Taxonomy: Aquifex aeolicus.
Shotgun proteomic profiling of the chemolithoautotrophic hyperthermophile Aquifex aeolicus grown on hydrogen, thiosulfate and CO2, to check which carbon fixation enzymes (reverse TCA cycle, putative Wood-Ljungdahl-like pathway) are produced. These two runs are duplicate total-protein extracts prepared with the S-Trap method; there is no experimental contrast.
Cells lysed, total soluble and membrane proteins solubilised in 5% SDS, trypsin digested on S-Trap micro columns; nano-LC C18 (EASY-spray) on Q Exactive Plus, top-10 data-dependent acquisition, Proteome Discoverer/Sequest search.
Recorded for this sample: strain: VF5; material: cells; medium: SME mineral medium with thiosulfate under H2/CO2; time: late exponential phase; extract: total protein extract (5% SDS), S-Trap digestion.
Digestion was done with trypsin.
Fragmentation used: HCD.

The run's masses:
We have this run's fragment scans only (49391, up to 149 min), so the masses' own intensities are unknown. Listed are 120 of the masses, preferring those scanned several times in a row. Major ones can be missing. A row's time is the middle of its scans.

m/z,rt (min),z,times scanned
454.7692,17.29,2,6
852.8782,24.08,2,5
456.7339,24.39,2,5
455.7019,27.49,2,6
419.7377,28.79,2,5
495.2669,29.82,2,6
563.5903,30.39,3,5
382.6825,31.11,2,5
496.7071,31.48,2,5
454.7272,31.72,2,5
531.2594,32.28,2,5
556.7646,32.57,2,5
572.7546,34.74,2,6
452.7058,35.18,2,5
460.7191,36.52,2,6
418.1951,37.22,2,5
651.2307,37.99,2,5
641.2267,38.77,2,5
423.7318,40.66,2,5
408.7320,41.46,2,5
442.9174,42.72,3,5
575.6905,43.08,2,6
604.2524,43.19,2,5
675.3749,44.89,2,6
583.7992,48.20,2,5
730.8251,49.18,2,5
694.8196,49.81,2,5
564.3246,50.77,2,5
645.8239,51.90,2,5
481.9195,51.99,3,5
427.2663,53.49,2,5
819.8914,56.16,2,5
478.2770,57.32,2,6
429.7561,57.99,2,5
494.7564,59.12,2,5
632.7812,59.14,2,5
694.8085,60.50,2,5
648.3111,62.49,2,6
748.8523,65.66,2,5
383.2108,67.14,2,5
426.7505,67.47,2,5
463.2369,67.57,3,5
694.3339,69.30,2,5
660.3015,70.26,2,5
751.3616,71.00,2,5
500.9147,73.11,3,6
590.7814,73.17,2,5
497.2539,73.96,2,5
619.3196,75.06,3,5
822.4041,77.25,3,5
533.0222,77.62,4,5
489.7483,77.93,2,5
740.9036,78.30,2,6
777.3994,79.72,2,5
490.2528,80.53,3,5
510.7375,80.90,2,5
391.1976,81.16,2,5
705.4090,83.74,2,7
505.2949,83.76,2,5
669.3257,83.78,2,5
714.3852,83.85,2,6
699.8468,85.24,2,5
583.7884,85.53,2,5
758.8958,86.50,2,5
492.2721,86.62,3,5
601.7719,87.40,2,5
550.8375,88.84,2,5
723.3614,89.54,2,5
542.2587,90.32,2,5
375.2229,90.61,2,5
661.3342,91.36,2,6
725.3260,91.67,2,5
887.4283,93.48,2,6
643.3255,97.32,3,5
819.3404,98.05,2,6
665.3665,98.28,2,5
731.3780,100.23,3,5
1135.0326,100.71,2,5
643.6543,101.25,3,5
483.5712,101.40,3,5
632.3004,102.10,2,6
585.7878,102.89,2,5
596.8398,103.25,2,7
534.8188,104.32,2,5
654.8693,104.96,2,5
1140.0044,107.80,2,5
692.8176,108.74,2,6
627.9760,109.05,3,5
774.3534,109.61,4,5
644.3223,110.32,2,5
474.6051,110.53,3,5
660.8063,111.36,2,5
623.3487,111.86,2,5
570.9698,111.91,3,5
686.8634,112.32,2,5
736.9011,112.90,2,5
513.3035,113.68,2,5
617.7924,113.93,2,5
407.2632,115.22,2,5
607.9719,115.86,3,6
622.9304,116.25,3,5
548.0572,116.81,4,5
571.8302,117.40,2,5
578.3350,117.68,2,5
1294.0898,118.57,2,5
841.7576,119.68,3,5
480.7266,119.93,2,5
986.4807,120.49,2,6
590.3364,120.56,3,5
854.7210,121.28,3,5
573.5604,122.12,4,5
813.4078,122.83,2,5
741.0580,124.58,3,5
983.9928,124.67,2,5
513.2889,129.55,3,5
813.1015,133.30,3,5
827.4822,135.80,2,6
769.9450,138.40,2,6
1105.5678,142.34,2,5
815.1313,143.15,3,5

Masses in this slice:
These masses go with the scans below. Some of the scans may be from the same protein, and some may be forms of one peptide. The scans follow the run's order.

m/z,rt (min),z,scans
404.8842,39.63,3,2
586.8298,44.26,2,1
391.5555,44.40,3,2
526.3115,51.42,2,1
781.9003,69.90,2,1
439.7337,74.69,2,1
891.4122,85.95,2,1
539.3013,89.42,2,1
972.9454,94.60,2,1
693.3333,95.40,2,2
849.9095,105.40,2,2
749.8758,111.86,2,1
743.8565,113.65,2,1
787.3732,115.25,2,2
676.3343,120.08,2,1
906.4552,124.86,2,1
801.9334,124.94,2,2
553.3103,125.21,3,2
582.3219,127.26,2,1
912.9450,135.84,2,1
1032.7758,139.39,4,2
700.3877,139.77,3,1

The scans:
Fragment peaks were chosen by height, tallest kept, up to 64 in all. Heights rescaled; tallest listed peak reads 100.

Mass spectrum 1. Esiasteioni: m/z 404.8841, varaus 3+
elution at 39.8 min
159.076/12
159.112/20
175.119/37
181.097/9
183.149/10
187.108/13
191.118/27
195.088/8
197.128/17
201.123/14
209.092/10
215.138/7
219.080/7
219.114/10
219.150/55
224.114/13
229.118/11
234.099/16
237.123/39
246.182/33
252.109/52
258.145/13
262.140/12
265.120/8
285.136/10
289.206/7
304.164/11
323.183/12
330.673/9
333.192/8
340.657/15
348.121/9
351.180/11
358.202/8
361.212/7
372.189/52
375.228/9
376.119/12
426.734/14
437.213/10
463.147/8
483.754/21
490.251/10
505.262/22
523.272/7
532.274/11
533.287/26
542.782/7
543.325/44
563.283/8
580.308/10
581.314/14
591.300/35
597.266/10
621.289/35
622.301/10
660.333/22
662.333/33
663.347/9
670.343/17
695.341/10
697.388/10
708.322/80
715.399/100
Labelled peaks:
a2	219.15
internal-GGH	252.11
y2-H2O	258.15
b3	304.16
internal-VGGH	351.18
y7^2	358.20
y8^2	426.73
y10^2	483.75
y5	505.26
y11^2	533.29
y7-H2O	697.39
y7	715.40
Best match: FVGGHPIAGTEK - very high
From: prephenate dehydrogenase (tyrA, O67636)

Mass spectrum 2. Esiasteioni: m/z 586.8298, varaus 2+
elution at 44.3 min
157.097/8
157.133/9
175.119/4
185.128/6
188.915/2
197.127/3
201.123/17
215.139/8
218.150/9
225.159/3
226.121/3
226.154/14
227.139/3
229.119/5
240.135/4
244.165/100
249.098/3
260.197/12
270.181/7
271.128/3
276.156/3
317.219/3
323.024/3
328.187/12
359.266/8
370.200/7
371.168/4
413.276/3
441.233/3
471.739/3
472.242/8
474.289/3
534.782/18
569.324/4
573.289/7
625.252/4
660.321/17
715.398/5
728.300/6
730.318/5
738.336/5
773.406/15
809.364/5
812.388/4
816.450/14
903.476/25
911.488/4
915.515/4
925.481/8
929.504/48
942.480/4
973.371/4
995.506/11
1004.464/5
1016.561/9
Labelled peaks:
b2	157.10
internal-IS	201.12
y2-H2O	226.15
y2-NH3	227.14
internal-VE	229.12
y2	244.17
b3	270.18
internal-VEKD	472.24
y6	715.40
y7	816.45
y8	903.48
b9-H2O	911.49
y9	1016.56
Best match: GVISTVEKDPK - very high
From: Carbamoyl phosphate synthase small chain (carA, O66727)

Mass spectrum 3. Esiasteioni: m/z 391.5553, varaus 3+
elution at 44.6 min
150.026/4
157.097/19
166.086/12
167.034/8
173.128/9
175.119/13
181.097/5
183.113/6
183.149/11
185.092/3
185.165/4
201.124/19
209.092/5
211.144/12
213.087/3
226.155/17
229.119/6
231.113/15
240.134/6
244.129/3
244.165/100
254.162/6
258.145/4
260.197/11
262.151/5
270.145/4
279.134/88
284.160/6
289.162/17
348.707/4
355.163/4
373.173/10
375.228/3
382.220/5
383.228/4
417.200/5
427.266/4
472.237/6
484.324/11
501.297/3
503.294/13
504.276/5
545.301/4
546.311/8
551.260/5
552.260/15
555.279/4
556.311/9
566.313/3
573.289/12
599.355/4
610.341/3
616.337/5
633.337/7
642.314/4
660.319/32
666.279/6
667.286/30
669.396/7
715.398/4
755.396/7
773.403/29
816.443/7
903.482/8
The same neutral mass as scan 2, in a different charge state and at about the same time. Shared peaks include that scan's b2, y2, y6, y7 and y8.
Labelled peaks:
b2	157.10
y2-H2O	226.16
y2	244.17
internal-EKD-H2O	355.16
internal-EKD	373.17
internal-STVE	417.20
internal-VEKD	472.24
y5	616.34
y6	715.40
y7	816.44
y8	903.48
Best match: GVISTVEKDPK - very high
From: Carbamoyl phosphate synthase small chain (carA, O66727)

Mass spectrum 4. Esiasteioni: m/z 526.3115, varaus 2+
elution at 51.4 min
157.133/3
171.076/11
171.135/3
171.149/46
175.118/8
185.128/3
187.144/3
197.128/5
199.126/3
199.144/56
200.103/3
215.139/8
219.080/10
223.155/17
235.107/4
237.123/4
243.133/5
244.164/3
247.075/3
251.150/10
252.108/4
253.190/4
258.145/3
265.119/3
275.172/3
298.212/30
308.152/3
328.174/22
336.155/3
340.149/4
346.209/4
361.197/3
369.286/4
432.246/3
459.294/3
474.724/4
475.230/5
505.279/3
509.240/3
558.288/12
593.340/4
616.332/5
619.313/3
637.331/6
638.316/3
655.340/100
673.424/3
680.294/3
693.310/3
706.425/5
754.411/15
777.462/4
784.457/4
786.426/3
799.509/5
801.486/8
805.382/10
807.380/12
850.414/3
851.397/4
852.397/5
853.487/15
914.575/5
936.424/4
Labelled peaks:
a2	171.15
internal-VP	197.13
b2	199.14
b3	298.21
y6^2	328.17
y5	558.29
y6-H2O	637.33
y6-NH3	638.32
y6	655.34
y7	754.41
Best match: VVVVPPENAK - high
From: Carbamoyl phosphate synthase small chain (carA, O66727)
Probably co-isolated: HIQTILAQK, charge 2, m/z 526.32; its peaks: b2 251.15, y2 275.17, y3 346.21, y4 459.29, b5 593.34, y6 673.42, b6 706.43, b7 777.46, y7 801.49

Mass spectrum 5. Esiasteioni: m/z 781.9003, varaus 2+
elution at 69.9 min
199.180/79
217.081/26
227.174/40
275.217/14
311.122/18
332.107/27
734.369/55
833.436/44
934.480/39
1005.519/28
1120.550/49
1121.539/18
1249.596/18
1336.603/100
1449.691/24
Labelled peaks:
a2	199.18
internal-SE	217.08
b2	227.17
internal-SED	332.11
y7	734.37
y8	833.44
y9	934.48
y10	1005.52
y11	1120.55
y12	1249.60
y13	1336.60
y14	1449.69
Best match: ILSEDATVTDQGSVK - very high
From: prephenate dehydrogenase (tyrA, O67636)

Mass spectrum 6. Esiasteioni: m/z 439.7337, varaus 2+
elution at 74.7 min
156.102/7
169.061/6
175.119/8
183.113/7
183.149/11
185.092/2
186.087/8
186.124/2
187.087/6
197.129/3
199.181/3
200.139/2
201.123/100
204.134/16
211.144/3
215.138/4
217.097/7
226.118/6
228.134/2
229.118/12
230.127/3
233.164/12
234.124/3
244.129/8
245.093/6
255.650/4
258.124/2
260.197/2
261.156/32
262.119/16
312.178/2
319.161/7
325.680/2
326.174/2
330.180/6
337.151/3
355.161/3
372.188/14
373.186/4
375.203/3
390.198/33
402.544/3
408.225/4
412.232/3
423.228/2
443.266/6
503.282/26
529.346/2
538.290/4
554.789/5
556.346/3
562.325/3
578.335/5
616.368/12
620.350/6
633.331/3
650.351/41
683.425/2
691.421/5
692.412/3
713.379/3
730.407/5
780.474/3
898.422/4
Labelled peaks:
a2	201.12
b2	229.12
y2-NH3	244.13
y2	261.16
y5^2	325.68
y3-H2O	372.19
y3	390.20
y4	503.28
y5	650.35
Best match: DIFLENK - moderate
From: prephenate dehydrogenase (tyrA, O67636), if the peptide is right

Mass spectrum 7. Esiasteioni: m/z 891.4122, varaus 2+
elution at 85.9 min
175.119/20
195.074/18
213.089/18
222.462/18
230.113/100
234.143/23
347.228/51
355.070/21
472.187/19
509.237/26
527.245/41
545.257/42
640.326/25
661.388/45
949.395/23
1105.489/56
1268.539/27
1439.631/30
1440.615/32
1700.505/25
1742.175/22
Labelled peaks:
b2-NH3	213.09
b2	230.11
y2	234.14
y8	949.40
y10	1105.49
y11	1268.54
y13	1439.63
Best match: TQIGNYGVNDEDIESK - high
From: Carbamoyl phosphate synthase small chain (carA, O66727)

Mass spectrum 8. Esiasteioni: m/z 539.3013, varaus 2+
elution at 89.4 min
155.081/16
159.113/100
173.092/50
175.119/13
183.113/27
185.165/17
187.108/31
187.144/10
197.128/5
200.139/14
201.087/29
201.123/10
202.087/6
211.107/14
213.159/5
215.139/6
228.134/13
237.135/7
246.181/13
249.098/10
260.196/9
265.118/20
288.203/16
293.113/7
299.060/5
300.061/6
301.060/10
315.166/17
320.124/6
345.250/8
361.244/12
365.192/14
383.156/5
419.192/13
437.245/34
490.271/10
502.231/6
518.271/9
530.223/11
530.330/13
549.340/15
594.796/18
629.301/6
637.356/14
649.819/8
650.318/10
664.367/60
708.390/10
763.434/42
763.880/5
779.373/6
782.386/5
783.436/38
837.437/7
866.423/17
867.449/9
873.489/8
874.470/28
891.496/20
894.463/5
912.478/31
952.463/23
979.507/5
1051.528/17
Labelled peaks:
a2	159.11
b2	187.11
y2	246.18
b3	315.17
internal-N[Deamidated]GF	320.12
y3	345.25
internal-VN[Deamidated]GF	419.19
y5	549.34
y6	664.37
y7	763.43
y8-NH3	874.47
y8	891.50
Best match: SVQVN[Deamidated]GFVVK - very high
From: Carbamoyl phosphate synthase small chain (carA, O66727)

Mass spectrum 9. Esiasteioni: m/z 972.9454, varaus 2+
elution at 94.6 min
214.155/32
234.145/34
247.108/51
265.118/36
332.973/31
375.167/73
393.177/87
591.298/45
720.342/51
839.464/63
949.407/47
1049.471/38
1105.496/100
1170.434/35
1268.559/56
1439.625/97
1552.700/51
Relative to scan 7, the neutral mass is about 163.07 Da heavier. Recurring here: that scan's y2, y8, y10, y11 and y13. Shifted by that mass: scan 7's b2 to 393.18 (b3 here).
Labelled peaks:
y2	234.15
b2-H2O	247.11
b2	265.12
b3-H2O	375.17
b3	393.18
y5	591.30
y6	720.34
y8	949.41
y10	1105.50
y11	1268.56
y13	1439.63
y14	1552.70
Best match: YTQIGNYGVNDEDIESK - very high
From: Carbamoyl phosphate synthase small chain (carA, O66727)

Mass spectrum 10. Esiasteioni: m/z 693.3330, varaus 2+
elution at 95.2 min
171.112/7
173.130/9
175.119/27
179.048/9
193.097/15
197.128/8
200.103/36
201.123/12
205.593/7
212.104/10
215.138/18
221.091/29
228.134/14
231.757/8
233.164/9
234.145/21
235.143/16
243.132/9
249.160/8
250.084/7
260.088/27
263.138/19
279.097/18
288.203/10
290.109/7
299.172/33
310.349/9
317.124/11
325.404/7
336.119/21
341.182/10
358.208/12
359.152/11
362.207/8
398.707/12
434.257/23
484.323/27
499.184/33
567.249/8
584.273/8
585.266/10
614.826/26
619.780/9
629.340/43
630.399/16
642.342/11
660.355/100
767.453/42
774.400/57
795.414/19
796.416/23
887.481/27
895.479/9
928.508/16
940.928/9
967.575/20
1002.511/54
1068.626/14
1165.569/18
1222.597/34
Labelled peaks:
a2	193.10
b2	221.09
y2	234.15
internal-GYD	336.12
y4	434.26
b4	499.18
y6-H2O	642.34
y6	660.36
y7	774.40
y8	887.48
y9	1002.51
y10	1165.57
y11	1222.60
Best match: YGYDINPESISK - very high
From: prephenate dehydrogenase (tyrA, O67636)

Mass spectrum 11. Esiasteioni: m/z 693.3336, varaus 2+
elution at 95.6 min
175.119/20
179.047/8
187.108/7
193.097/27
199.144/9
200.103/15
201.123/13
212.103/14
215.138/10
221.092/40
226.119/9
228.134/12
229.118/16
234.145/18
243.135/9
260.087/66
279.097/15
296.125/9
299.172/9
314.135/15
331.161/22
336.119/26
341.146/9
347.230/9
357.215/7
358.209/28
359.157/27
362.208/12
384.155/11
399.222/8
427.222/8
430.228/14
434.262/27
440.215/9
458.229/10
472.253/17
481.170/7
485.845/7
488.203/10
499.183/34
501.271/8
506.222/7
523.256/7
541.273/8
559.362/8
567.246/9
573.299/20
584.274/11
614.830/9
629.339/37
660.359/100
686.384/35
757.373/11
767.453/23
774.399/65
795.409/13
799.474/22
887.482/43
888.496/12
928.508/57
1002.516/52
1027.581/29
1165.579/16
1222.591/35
The same precursor as scan 10 and at about the same time. Recurring here: scan 10's y2, y4, y6, y7, y8, y9, y10 and y11.
Labelled peaks:
a2	193.10
b2	221.09
y2	234.15
internal-PES-H2O	296.13
internal-PES	314.14
internal-GYD	336.12
internal-NPE	341.15
y3	347.23
b3	384.16
internal-PESI	427.22
y4	434.26
internal-DINP	440.22
b4-H2O	481.17
b4	499.18
internal-YDIN	506.22
y6	660.36
y7-NH3	757.37
y7	774.40
y8	887.48
y9	1002.52
y10	1165.58
y11	1222.59
Best match: YGYDINPESISK - very high
From: prephenate dehydrogenase (tyrA, O67636)

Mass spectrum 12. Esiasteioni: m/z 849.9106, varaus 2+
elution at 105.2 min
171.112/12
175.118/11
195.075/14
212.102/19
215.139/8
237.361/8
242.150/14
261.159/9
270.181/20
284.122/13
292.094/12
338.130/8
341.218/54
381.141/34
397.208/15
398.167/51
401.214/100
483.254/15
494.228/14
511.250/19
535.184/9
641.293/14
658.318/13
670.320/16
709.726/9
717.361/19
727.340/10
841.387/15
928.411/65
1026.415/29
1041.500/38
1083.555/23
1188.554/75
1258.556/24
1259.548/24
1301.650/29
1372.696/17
Labelled peaks:
y1	175.12
b2-NH3	195.08
b2	212.10
internal-IF	261.16
internal-PDA	284.12
b4-NH3	381.14
internal-PDAI	397.21
b4	398.17
y3	401.21
a5	483.25
b5-NH3	494.23
b5	511.25
b6-NH3	641.29
b6	658.32
y6	670.32
y7	727.34
y8	841.39
y9	928.41
y10	1041.50
y11	1188.55
y12	1301.65
y13	1372.70
Best match: NPDAIFLSNGPGDPER - very high
From: Carbamoyl phosphate synthase small chain (carA, O66727)

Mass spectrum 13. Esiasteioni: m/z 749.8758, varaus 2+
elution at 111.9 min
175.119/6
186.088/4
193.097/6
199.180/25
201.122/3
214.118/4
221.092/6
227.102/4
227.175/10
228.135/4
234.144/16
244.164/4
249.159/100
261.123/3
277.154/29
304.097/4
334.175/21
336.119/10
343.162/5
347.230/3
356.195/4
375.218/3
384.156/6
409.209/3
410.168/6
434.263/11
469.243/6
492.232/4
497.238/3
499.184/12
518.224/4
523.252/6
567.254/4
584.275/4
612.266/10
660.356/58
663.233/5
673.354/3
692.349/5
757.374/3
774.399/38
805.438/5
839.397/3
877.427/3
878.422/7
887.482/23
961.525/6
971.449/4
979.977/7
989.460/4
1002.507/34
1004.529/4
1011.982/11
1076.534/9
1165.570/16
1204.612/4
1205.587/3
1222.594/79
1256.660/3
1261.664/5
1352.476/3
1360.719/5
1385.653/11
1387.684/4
Compared with scan 11, the neutral mass is about 113.08 Da heavier. Recurring here: scan 11's y3, y4, y6, y7, y8, y9, y10 and y11. Shifted by that mass: that scan's b2 to 334.18 (b3 here), b3 to 497.24 (b4 here), b4 to 612.27 (b5 here).
Labelled peaks:
internal-YG-CO	193.10
internal-SI	201.12
internal-YG	221.09
internal-PE	227.10
internal-IN	228.14
y2	234.14
a2	249.16
b2	277.15
b3	334.18
internal-GYD	336.12
internal-DIN	343.16
y3	347.23
internal-YGY	384.16
y4	434.26
a4	469.24
b4	497.24
internal-YGYD	499.18
a5	584.28
b5	612.27
y6	660.36
y7-NH3	757.37
y7	774.40
b7	839.40
y8	887.48
y9	1002.51
y10	1165.57
y11	1222.59
y12	1385.65
Best match: IYGYDINPESISK - very high
From: prephenate dehydrogenase (tyrA, O67636)

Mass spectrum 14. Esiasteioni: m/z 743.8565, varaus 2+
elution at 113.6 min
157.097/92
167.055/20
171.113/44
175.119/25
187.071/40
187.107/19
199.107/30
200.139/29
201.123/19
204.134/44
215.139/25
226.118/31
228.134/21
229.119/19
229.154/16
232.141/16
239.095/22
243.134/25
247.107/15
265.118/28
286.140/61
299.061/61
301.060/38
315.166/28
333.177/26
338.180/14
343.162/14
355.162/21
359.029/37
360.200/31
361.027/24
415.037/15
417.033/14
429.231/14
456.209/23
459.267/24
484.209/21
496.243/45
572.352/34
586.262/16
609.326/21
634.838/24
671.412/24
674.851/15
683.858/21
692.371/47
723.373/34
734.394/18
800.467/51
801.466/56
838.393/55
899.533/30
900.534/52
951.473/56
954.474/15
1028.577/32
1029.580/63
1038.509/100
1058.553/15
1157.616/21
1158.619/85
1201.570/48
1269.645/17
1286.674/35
Labelled peaks:
b2	157.10
y2-NH3	187.11
y2	204.13
b3	286.14
y3-H2O	315.17
y3	333.18
internal-LDN	343.16
y4	496.24
y5	609.33
y6	723.37
y7	838.39
y8	951.47
y9	1038.51
y10	1201.57
Best match: GVEYSLDNLYEGK - very high
From: prephenate dehydrogenase (tyrA, O67636)

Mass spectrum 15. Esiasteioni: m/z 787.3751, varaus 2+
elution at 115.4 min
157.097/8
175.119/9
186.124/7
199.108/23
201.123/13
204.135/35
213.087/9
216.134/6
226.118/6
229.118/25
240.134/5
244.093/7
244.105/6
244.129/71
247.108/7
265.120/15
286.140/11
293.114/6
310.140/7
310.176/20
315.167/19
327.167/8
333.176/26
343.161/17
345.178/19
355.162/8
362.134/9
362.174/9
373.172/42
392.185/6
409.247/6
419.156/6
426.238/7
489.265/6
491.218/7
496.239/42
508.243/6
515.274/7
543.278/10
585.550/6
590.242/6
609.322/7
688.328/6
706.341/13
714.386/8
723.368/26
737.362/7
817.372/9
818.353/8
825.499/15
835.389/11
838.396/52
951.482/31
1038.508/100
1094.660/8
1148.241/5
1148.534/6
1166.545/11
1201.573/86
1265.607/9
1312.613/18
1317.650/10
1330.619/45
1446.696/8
Against scan 14, this peptide measures about 87.04 Da heavier. Recurring here: scan 14's y3, y4, y5, y6, y7, y8, y9 and y10. Shifted by that mass: scan 14's b2 to 244.13 (b3 here), b3 to 373.17 (b4 here).
Labelled peaks:
internal-GV	157.10
y2-H2O	186.12
internal-SL	201.12
y2	204.14
a3	216.13
b3-H2O	226.12
internal-VE	229.12
b3	244.13
internal-EY-CO	265.12
internal-GVE	286.14
internal-EY	293.11
y3-H2O	315.17
y3	333.18
internal-LDN	343.16
a4	345.18
b4-H2O	355.16
b4	373.17
internal-VEY	392.19
y4	496.24
y5	609.32
y6-NH3	706.34
y6	723.37
y7	838.40
y8	951.48
y9	1038.51
y10	1201.57
y11-H2O	1312.61
y11	1330.62
Best match: SGVEYSLDNLYEGK - very high
From: prephenate dehydrogenase (tyrA, O67636)

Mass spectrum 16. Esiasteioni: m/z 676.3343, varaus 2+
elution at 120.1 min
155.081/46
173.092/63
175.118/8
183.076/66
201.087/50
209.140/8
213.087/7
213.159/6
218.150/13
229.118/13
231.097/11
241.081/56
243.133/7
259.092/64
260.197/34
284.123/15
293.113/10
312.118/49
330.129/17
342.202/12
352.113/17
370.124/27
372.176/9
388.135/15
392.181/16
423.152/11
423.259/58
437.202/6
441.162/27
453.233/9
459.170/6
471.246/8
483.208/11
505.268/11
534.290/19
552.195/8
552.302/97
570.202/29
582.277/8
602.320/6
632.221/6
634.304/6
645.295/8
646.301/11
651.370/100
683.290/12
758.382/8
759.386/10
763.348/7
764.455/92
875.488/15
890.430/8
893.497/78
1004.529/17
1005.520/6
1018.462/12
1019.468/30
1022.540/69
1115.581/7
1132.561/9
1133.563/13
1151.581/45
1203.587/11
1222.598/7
Labelled peaks:
a2	173.09
b2-H2O	183.08
b2	201.09
internal-LV	213.16
internal-VE	229.12
internal-EE-CO	231.10
internal-EE-H2O	241.08
internal-EL	243.13
internal-EE	259.09
y2	260.20
internal-EY	293.11
b3-H2O	312.12
b3	330.13
internal-ELV	342.20
internal-EEE-H2O	370.12
internal-EEL	372.18
internal-EEE	388.14
internal-VEY	392.18
y3	423.26
b4-H2O	441.16
b4	459.17
internal-EELV	471.25
internal-LVEY	505.27
y4-H2O	534.29
y4	552.30
b5-H2O	570.20
y5	651.37
b6-H2O	683.29
y6	764.46
y7-H2O	875.49
y7	893.50
y8-H2O	1004.53
y8-NH3	1005.52
y8	1022.54
y9-H2O	1133.56
y9	1151.58
Best match: EAEEELVEYLK - very high
From: prephenate dehydrogenase (tyrA, O67636)

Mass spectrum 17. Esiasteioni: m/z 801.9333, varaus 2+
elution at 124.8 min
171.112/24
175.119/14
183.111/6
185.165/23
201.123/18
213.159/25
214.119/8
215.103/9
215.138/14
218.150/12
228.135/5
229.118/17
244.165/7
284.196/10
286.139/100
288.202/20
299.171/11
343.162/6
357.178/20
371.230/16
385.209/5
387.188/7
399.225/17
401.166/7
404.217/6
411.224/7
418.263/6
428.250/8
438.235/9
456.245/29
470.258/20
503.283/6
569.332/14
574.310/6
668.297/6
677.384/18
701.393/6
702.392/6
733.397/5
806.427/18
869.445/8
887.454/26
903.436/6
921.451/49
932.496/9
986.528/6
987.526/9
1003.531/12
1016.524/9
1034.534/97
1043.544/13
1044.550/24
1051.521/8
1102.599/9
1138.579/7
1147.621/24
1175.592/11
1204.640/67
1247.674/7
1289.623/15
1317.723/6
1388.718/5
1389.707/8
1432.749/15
Labelled peaks:
b2	171.11
y2-NH3	201.12
internal-VD	215.10
y2	218.15
internal-DL	229.12
internal-LGI	284.20
b3	286.14
a4	371.23
internal-VDLG	385.21
b4	399.23
y4	418.26
a5	428.25
b5-H2O	438.24
b5	456.25
b6	569.33
y11^2	574.31
y7	677.38
y8	806.43
y9-H2O	903.44
y9	921.45
y10-H2O	1016.52
y10	1034.53
y11	1147.62
y12	1204.64
y13	1317.72
y14	1432.75
Best match: AVDLGIIDEGTTSIAK - very high
From: prephenate dehydrogenase (tyrA, O67636)
Probably co-isolated: IVVNMGVGEAVQDIR, charge 2, m/z 800.43; its peaks: y1 175.12, b2 213.16, y2 288.20, y6 701.39, y8 887.45, y9 986.53, y10 1043.54

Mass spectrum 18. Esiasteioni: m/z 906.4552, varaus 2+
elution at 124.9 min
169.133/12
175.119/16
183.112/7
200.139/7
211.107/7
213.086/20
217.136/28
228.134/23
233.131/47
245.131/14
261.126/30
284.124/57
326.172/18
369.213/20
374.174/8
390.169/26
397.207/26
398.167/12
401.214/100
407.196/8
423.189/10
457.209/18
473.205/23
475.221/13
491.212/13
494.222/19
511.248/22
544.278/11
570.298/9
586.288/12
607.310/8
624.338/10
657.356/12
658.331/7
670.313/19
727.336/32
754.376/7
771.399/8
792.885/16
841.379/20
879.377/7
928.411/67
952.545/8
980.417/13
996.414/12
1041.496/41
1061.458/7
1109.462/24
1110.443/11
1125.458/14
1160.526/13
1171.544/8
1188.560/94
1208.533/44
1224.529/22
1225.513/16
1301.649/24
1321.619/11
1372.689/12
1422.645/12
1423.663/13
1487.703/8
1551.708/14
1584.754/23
Relative to scan 12, this peptide measures about 113.09 Da heavier. Shared peaks include scan 12's y6, y7, y8, y9, y10, y11, y12 and y13. Moved by the same mass: scan 12's b4 to 511.25 (b5 here), b5 to 624.34 (b6 here), b6 to 771.40 (b7 here).
Labelled peaks:
y1	175.12
a2	200.14
b2-NH3	211.11
internal-PD	213.09
b2	228.13
internal-PDA	284.12
internal-PDAI	397.21
internal-NPDA	398.17
y3	401.21
b4-NH3	423.19
b5-NH3	494.22
b5	511.25
internal-PDAIF	544.28
b6-NH3	607.31
b6	624.34
internal-PDAIFL	657.36
y6	670.31
y7	727.34
b7-NH3	754.38
b7	771.40
y15^2	792.89
y8	841.38
y9	928.41
y10	1041.50
y11-NH3	1171.54
y11	1188.56
y12	1301.65
y13	1372.69
y14	1487.70
y15	1584.75
Best match: INPDAIFLSNGPGDPER - high
From: Carbamoyl phosphate synthase small chain (carA, O66727)
Probably co-isolated: M[Oxidation]IETIVETDDELMEK, charge 2, m/z 906.41; its peaks: b2 261.13, b3 390.17, y3 407.20, y7 879.38, y8 980.42, y9 1109.46, y10 1208.53, y11 1321.62, y13 1551.71

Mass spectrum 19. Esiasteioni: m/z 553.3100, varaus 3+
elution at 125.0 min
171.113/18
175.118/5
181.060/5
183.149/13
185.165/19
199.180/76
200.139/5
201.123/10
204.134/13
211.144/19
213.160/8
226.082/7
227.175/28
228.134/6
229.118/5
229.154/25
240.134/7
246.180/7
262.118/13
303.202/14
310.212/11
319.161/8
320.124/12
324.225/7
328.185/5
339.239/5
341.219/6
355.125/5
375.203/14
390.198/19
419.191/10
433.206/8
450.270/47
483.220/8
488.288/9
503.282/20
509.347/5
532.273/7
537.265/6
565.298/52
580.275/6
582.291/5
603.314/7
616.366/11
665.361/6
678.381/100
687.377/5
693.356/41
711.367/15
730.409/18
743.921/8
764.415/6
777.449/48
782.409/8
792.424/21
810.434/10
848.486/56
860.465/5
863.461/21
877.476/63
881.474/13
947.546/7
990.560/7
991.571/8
Labelled peaks:
internal-VA	171.11
internal-PL-CO	183.15
internal-LV-CO	185.17
internal-ID-CO	201.12
internal-PL	211.14
internal-LV	213.16
b2-H2O	226.08
internal-ID	229.12
y2-NH3	229.15
y2	246.18
y3	303.20
internal-PLV	310.21
internal-DFG	320.12
internal-VID	328.19
internal-KPL	339.24
b3-H2O	355.13
internal-DFGV	419.19
internal-IDFG	433.21
y4	450.27
b4-H2O	483.22
y5	565.30
b5-H2O	580.28
y6	678.38
b6-H2O	693.36
b6	711.37
y7	777.45
b7-H2O	792.42
b7	810.43
y8	848.49
b8-H2O	863.46
b8	881.47
y9	947.55
Best match: ENEKPLVAVIDFGVK - very high
From: Carbamoyl phosphate synthase small chain (carA, O66727)
Probably co-isolated: IIFNLIADGK, charge 2, m/z 552.33; its peaks: y2 204.13, b2 227.18, y3 319.16, y4 390.20, b4 488.29, y5 503.28, y6 616.37, y7 730.41, y8 877.48, y9 990.56

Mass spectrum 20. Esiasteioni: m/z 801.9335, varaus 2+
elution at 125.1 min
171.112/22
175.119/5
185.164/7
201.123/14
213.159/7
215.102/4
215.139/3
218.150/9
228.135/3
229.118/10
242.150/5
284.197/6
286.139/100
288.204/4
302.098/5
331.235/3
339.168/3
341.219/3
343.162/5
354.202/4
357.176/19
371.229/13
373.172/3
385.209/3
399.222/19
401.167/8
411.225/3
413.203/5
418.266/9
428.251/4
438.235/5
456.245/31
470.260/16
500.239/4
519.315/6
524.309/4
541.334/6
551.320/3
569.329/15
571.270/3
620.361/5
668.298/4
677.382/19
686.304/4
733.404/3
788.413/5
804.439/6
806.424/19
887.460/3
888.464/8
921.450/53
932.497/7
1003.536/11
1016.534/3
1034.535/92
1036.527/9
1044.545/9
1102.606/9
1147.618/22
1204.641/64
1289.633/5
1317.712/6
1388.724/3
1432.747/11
The same precursor as scan 17 and at about the same time. Shared peaks include scan 17's y7, y8, y9, y10, y11, y12, y13 and y14.
Labelled peaks:
b2	171.11
y2-NH3	201.12
internal-VD	215.10
y2	218.15
internal-DL	229.12
internal-LGI	284.20
b3	286.14
internal-DEG	302.10
y3	331.24
a4	371.23
internal-VDLG	385.21
b4	399.22
y4	418.27
a5	428.25
b5-H2O	438.24
b5	456.25
y5	519.32
a6	541.33
b6-H2O	551.32
b6	569.33
y6	620.36
y7	677.38
y8-H2O	788.41
y8	806.42
y9	921.45
y10	1034.54
y11	1147.62
y12	1204.64
y13	1317.71
y14	1432.75
Best match: AVDLGIIDEGTTSIAK - very high
From: prephenate dehydrogenase (tyrA, O67636)

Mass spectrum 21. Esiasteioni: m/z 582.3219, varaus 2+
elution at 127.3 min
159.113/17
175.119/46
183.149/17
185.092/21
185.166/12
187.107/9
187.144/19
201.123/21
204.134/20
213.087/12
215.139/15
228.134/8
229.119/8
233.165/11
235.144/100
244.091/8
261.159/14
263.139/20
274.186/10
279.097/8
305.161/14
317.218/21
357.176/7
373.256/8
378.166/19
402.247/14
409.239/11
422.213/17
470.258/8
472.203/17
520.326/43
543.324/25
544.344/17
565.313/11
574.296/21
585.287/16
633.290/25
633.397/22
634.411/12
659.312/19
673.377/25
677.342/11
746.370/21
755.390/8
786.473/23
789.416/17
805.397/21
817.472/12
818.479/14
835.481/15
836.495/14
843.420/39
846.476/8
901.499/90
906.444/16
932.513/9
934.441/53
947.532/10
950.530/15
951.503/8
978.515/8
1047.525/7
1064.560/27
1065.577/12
Labelled peaks:
y2-NH3	187.11
y2	204.13
a2	235.14
b2	263.14
y3	317.22
internal-LEN	357.18
b3	378.17
internal-LENI	470.26
internal-DLEN	472.20
y5	544.34
y7	786.47
y8	901.50
y9	1064.56
Best match: VYDLENILGK - very high
From: prephenate dehydrogenase (tyrA, O67636)

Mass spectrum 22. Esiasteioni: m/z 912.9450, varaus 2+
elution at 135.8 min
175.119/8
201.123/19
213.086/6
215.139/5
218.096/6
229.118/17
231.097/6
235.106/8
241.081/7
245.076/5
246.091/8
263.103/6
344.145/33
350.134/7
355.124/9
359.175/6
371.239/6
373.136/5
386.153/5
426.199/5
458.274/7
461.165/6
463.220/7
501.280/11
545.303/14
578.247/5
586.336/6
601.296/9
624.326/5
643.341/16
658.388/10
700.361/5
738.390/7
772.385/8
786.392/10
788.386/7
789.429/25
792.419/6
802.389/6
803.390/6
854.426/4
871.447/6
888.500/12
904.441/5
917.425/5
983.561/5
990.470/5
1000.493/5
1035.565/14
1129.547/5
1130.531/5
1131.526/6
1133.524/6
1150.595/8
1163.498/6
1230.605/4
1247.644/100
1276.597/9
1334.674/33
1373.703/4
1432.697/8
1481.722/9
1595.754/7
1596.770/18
Labelled peaks:
y1	175.12
a2	201.12
internal-PD	213.09
b2	229.12
internal-FS	235.11
internal-ED	245.08
internal-DF	263.10
b3	344.15
internal-DFS	350.13
y3	371.24
y4	458.27
y5	545.30
b5	578.25
y11^2	624.33
y6	658.39
y7	789.43
y8	888.50
y9	1035.57
y10	1150.60
y11	1247.64
y12	1334.67
y14	1596.77
Best match: VEDFSPDFVMLSSPVR - very high
From: prephenate dehydrogenase (tyrA, O67636)
Probably co-isolated: EENVGDFTLHYGVFEEVEPEELR, charge 3, m/z 913.09; its peaks: b3 373.14, y5 643.34, y6 772.39, y7 871.45, y8 1000.49, y10 1276.60, y12 1432.70, y13 1595.75

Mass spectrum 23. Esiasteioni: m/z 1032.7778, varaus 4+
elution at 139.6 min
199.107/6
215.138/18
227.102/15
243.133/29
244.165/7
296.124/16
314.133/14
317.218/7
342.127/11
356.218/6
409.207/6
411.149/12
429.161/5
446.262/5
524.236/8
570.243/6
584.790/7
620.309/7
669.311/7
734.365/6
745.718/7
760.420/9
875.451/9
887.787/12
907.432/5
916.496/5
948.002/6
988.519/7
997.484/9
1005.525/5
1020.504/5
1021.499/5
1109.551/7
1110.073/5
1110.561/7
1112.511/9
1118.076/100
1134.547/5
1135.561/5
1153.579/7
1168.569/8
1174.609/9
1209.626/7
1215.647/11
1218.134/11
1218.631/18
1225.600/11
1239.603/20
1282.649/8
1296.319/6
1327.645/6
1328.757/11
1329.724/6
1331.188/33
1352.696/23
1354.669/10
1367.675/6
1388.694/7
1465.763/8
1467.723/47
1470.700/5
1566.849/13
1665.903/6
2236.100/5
Labelled peaks:
internal-PE-CO	199.11
a2	215.14
internal-PE	227.10
b2	243.13
internal-PES-H2O	296.12
internal-PES	314.13
y3	317.22
internal-DPE	342.13
b3	356.22
internal-DPES	429.16
y4	446.26
internal-PEDVE	570.24
b10^2	584.79
b11^2	620.31
internal-PEDVEV	669.31
b13^2	734.37
y20^3	745.72
y7	760.42
y8	875.45
y24^3	887.79
y9	988.52
b9	1021.50
y20-NH3^2	1109.55
y20^2	1118.08
b10	1168.57
y21^2	1174.61
y22-NH3^2	1209.63
y11	1215.65
y22^2	1218.13
y22^2 M+1	1218.63
b11	1239.60
y23^2	1282.65
y12	1328.76
y24^2	1331.19
b12	1352.70
y25^2	1388.69
b13	1467.72
y14	1566.85
y15	1665.90
Best match: IEITAQNHNFAIDPESLPEDVEVTHLNLLDNTVEGIK - very high
From: Carbamoyl phosphate synthase small chain (carA, O66727)

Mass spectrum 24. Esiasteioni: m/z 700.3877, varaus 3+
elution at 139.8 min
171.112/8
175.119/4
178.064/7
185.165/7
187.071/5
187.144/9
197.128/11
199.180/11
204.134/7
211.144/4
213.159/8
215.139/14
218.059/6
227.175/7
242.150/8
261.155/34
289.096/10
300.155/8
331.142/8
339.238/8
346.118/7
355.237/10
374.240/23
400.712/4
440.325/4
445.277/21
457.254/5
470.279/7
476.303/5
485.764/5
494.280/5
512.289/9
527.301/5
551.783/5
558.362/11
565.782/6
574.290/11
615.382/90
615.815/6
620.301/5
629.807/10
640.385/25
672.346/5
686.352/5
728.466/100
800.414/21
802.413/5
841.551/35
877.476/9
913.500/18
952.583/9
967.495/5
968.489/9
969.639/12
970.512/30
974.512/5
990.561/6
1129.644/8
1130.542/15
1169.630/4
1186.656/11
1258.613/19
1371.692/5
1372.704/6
Labelled peaks:
internal-GI	171.11
internal-II-CO	199.18
y2	204.13
internal-PI	211.14
internal-GC[Carbamidomethyl]	218.06
internal-II	227.18
internal-QI	242.15
y3	261.16
internal-C[Carbamidomethyl]Q	289.10
internal-GIC[Carbamidomethyl]	331.14
b3	339.24
internal-GC[Carbamidomethyl]Q	346.12
internal-QII	355.24
y4	374.24
b7^2	400.71
y5	445.28
b8^2	457.25
b4	470.28
b9^2	485.76
internal-PIMGI	512.29
b5	527.30
y6	558.36
b10^2	565.78
y7	615.38
b11^2	629.81
b6	640.39
b12^2	686.35
y8	728.47
b7	800.41
y9	841.55
b8	913.50
y10-NH3	952.58
b9	970.51
y11	1129.64
b10	1130.54
y12-NH3	1169.63
y12	1186.66
b11	1258.61
b12	1371.69
b12 M+1	1372.70
Best match: KPIMGIC[Carbamidomethyl]LGC[Carbamidomethyl]QIIGLALGGK - very high
From: Carbamoyl phosphate synthase small chain (carA, O66727)

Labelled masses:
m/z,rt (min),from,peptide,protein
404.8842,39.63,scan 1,FVGGHPIAGTEK,tyrA
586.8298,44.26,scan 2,GVISTVEKDPK,carA
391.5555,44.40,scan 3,GVISTVEKDPK,carA
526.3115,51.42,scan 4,VVVVPPENAK,carA
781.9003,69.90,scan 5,ILSEDATVTDQGSVK,tyrA
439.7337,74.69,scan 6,DIFLENK (uncertain),"tyrA, if the peptide is right"
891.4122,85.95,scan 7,TQIGNYGVNDEDIESK,carA
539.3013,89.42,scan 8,SVQVN[Deamidated]GFVVK,carA
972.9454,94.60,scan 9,YTQIGNYGVNDEDIESK,carA
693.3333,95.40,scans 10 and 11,YGYDINPESISK,tyrA
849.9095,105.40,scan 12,NPDAIFLSNGPGDPER,carA
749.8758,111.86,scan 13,IYGYDINPESISK,tyrA
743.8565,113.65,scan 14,GVEYSLDNLYEGK,tyrA
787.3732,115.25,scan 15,SGVEYSLDNLYEGK,tyrA
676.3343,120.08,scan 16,EAEEELVEYLK,tyrA
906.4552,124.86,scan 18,INPDAIFLSNGPGDPER,carA
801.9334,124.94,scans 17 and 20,AVDLGIIDEGTTSIAK,tyrA
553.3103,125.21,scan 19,ENEKPLVAVIDFGVK,carA
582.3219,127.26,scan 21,VYDLENILGK,tyrA
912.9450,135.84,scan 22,VEDFSPDFVMLSSPVR,tyrA
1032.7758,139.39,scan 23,IEITAQNHNFAIDPESLPEDVEVTHLNLLDNTVEGIK,carA
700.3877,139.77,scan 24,KPIMGIC[Carbamidomethyl]LGC[Carbamidomethyl]QIIGLALGGK,carA

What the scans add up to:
- Scans 1, 5, 10, 11, 13, 14, 15, 16, 17, 20, 21 and 22: 10 peptides of prephenate dehydrogenase (tyrA, O67636). These scans cover residues 58-102, 114-128, 132-141, 143-168 and 291-301 of its 311 residues. Scan 6 may belong here too.
- Scans 2, 3, 4, 7, 8, 9, 12, 18, 19, 23 and 24: 10 peptides of Carbamoyl phosphate synthase small chain (carA, O66727). These scans cover residues 57-83, 130-140, 184-198, 212-221, 227-243, 258-277 and 300-336 of its 371 residues.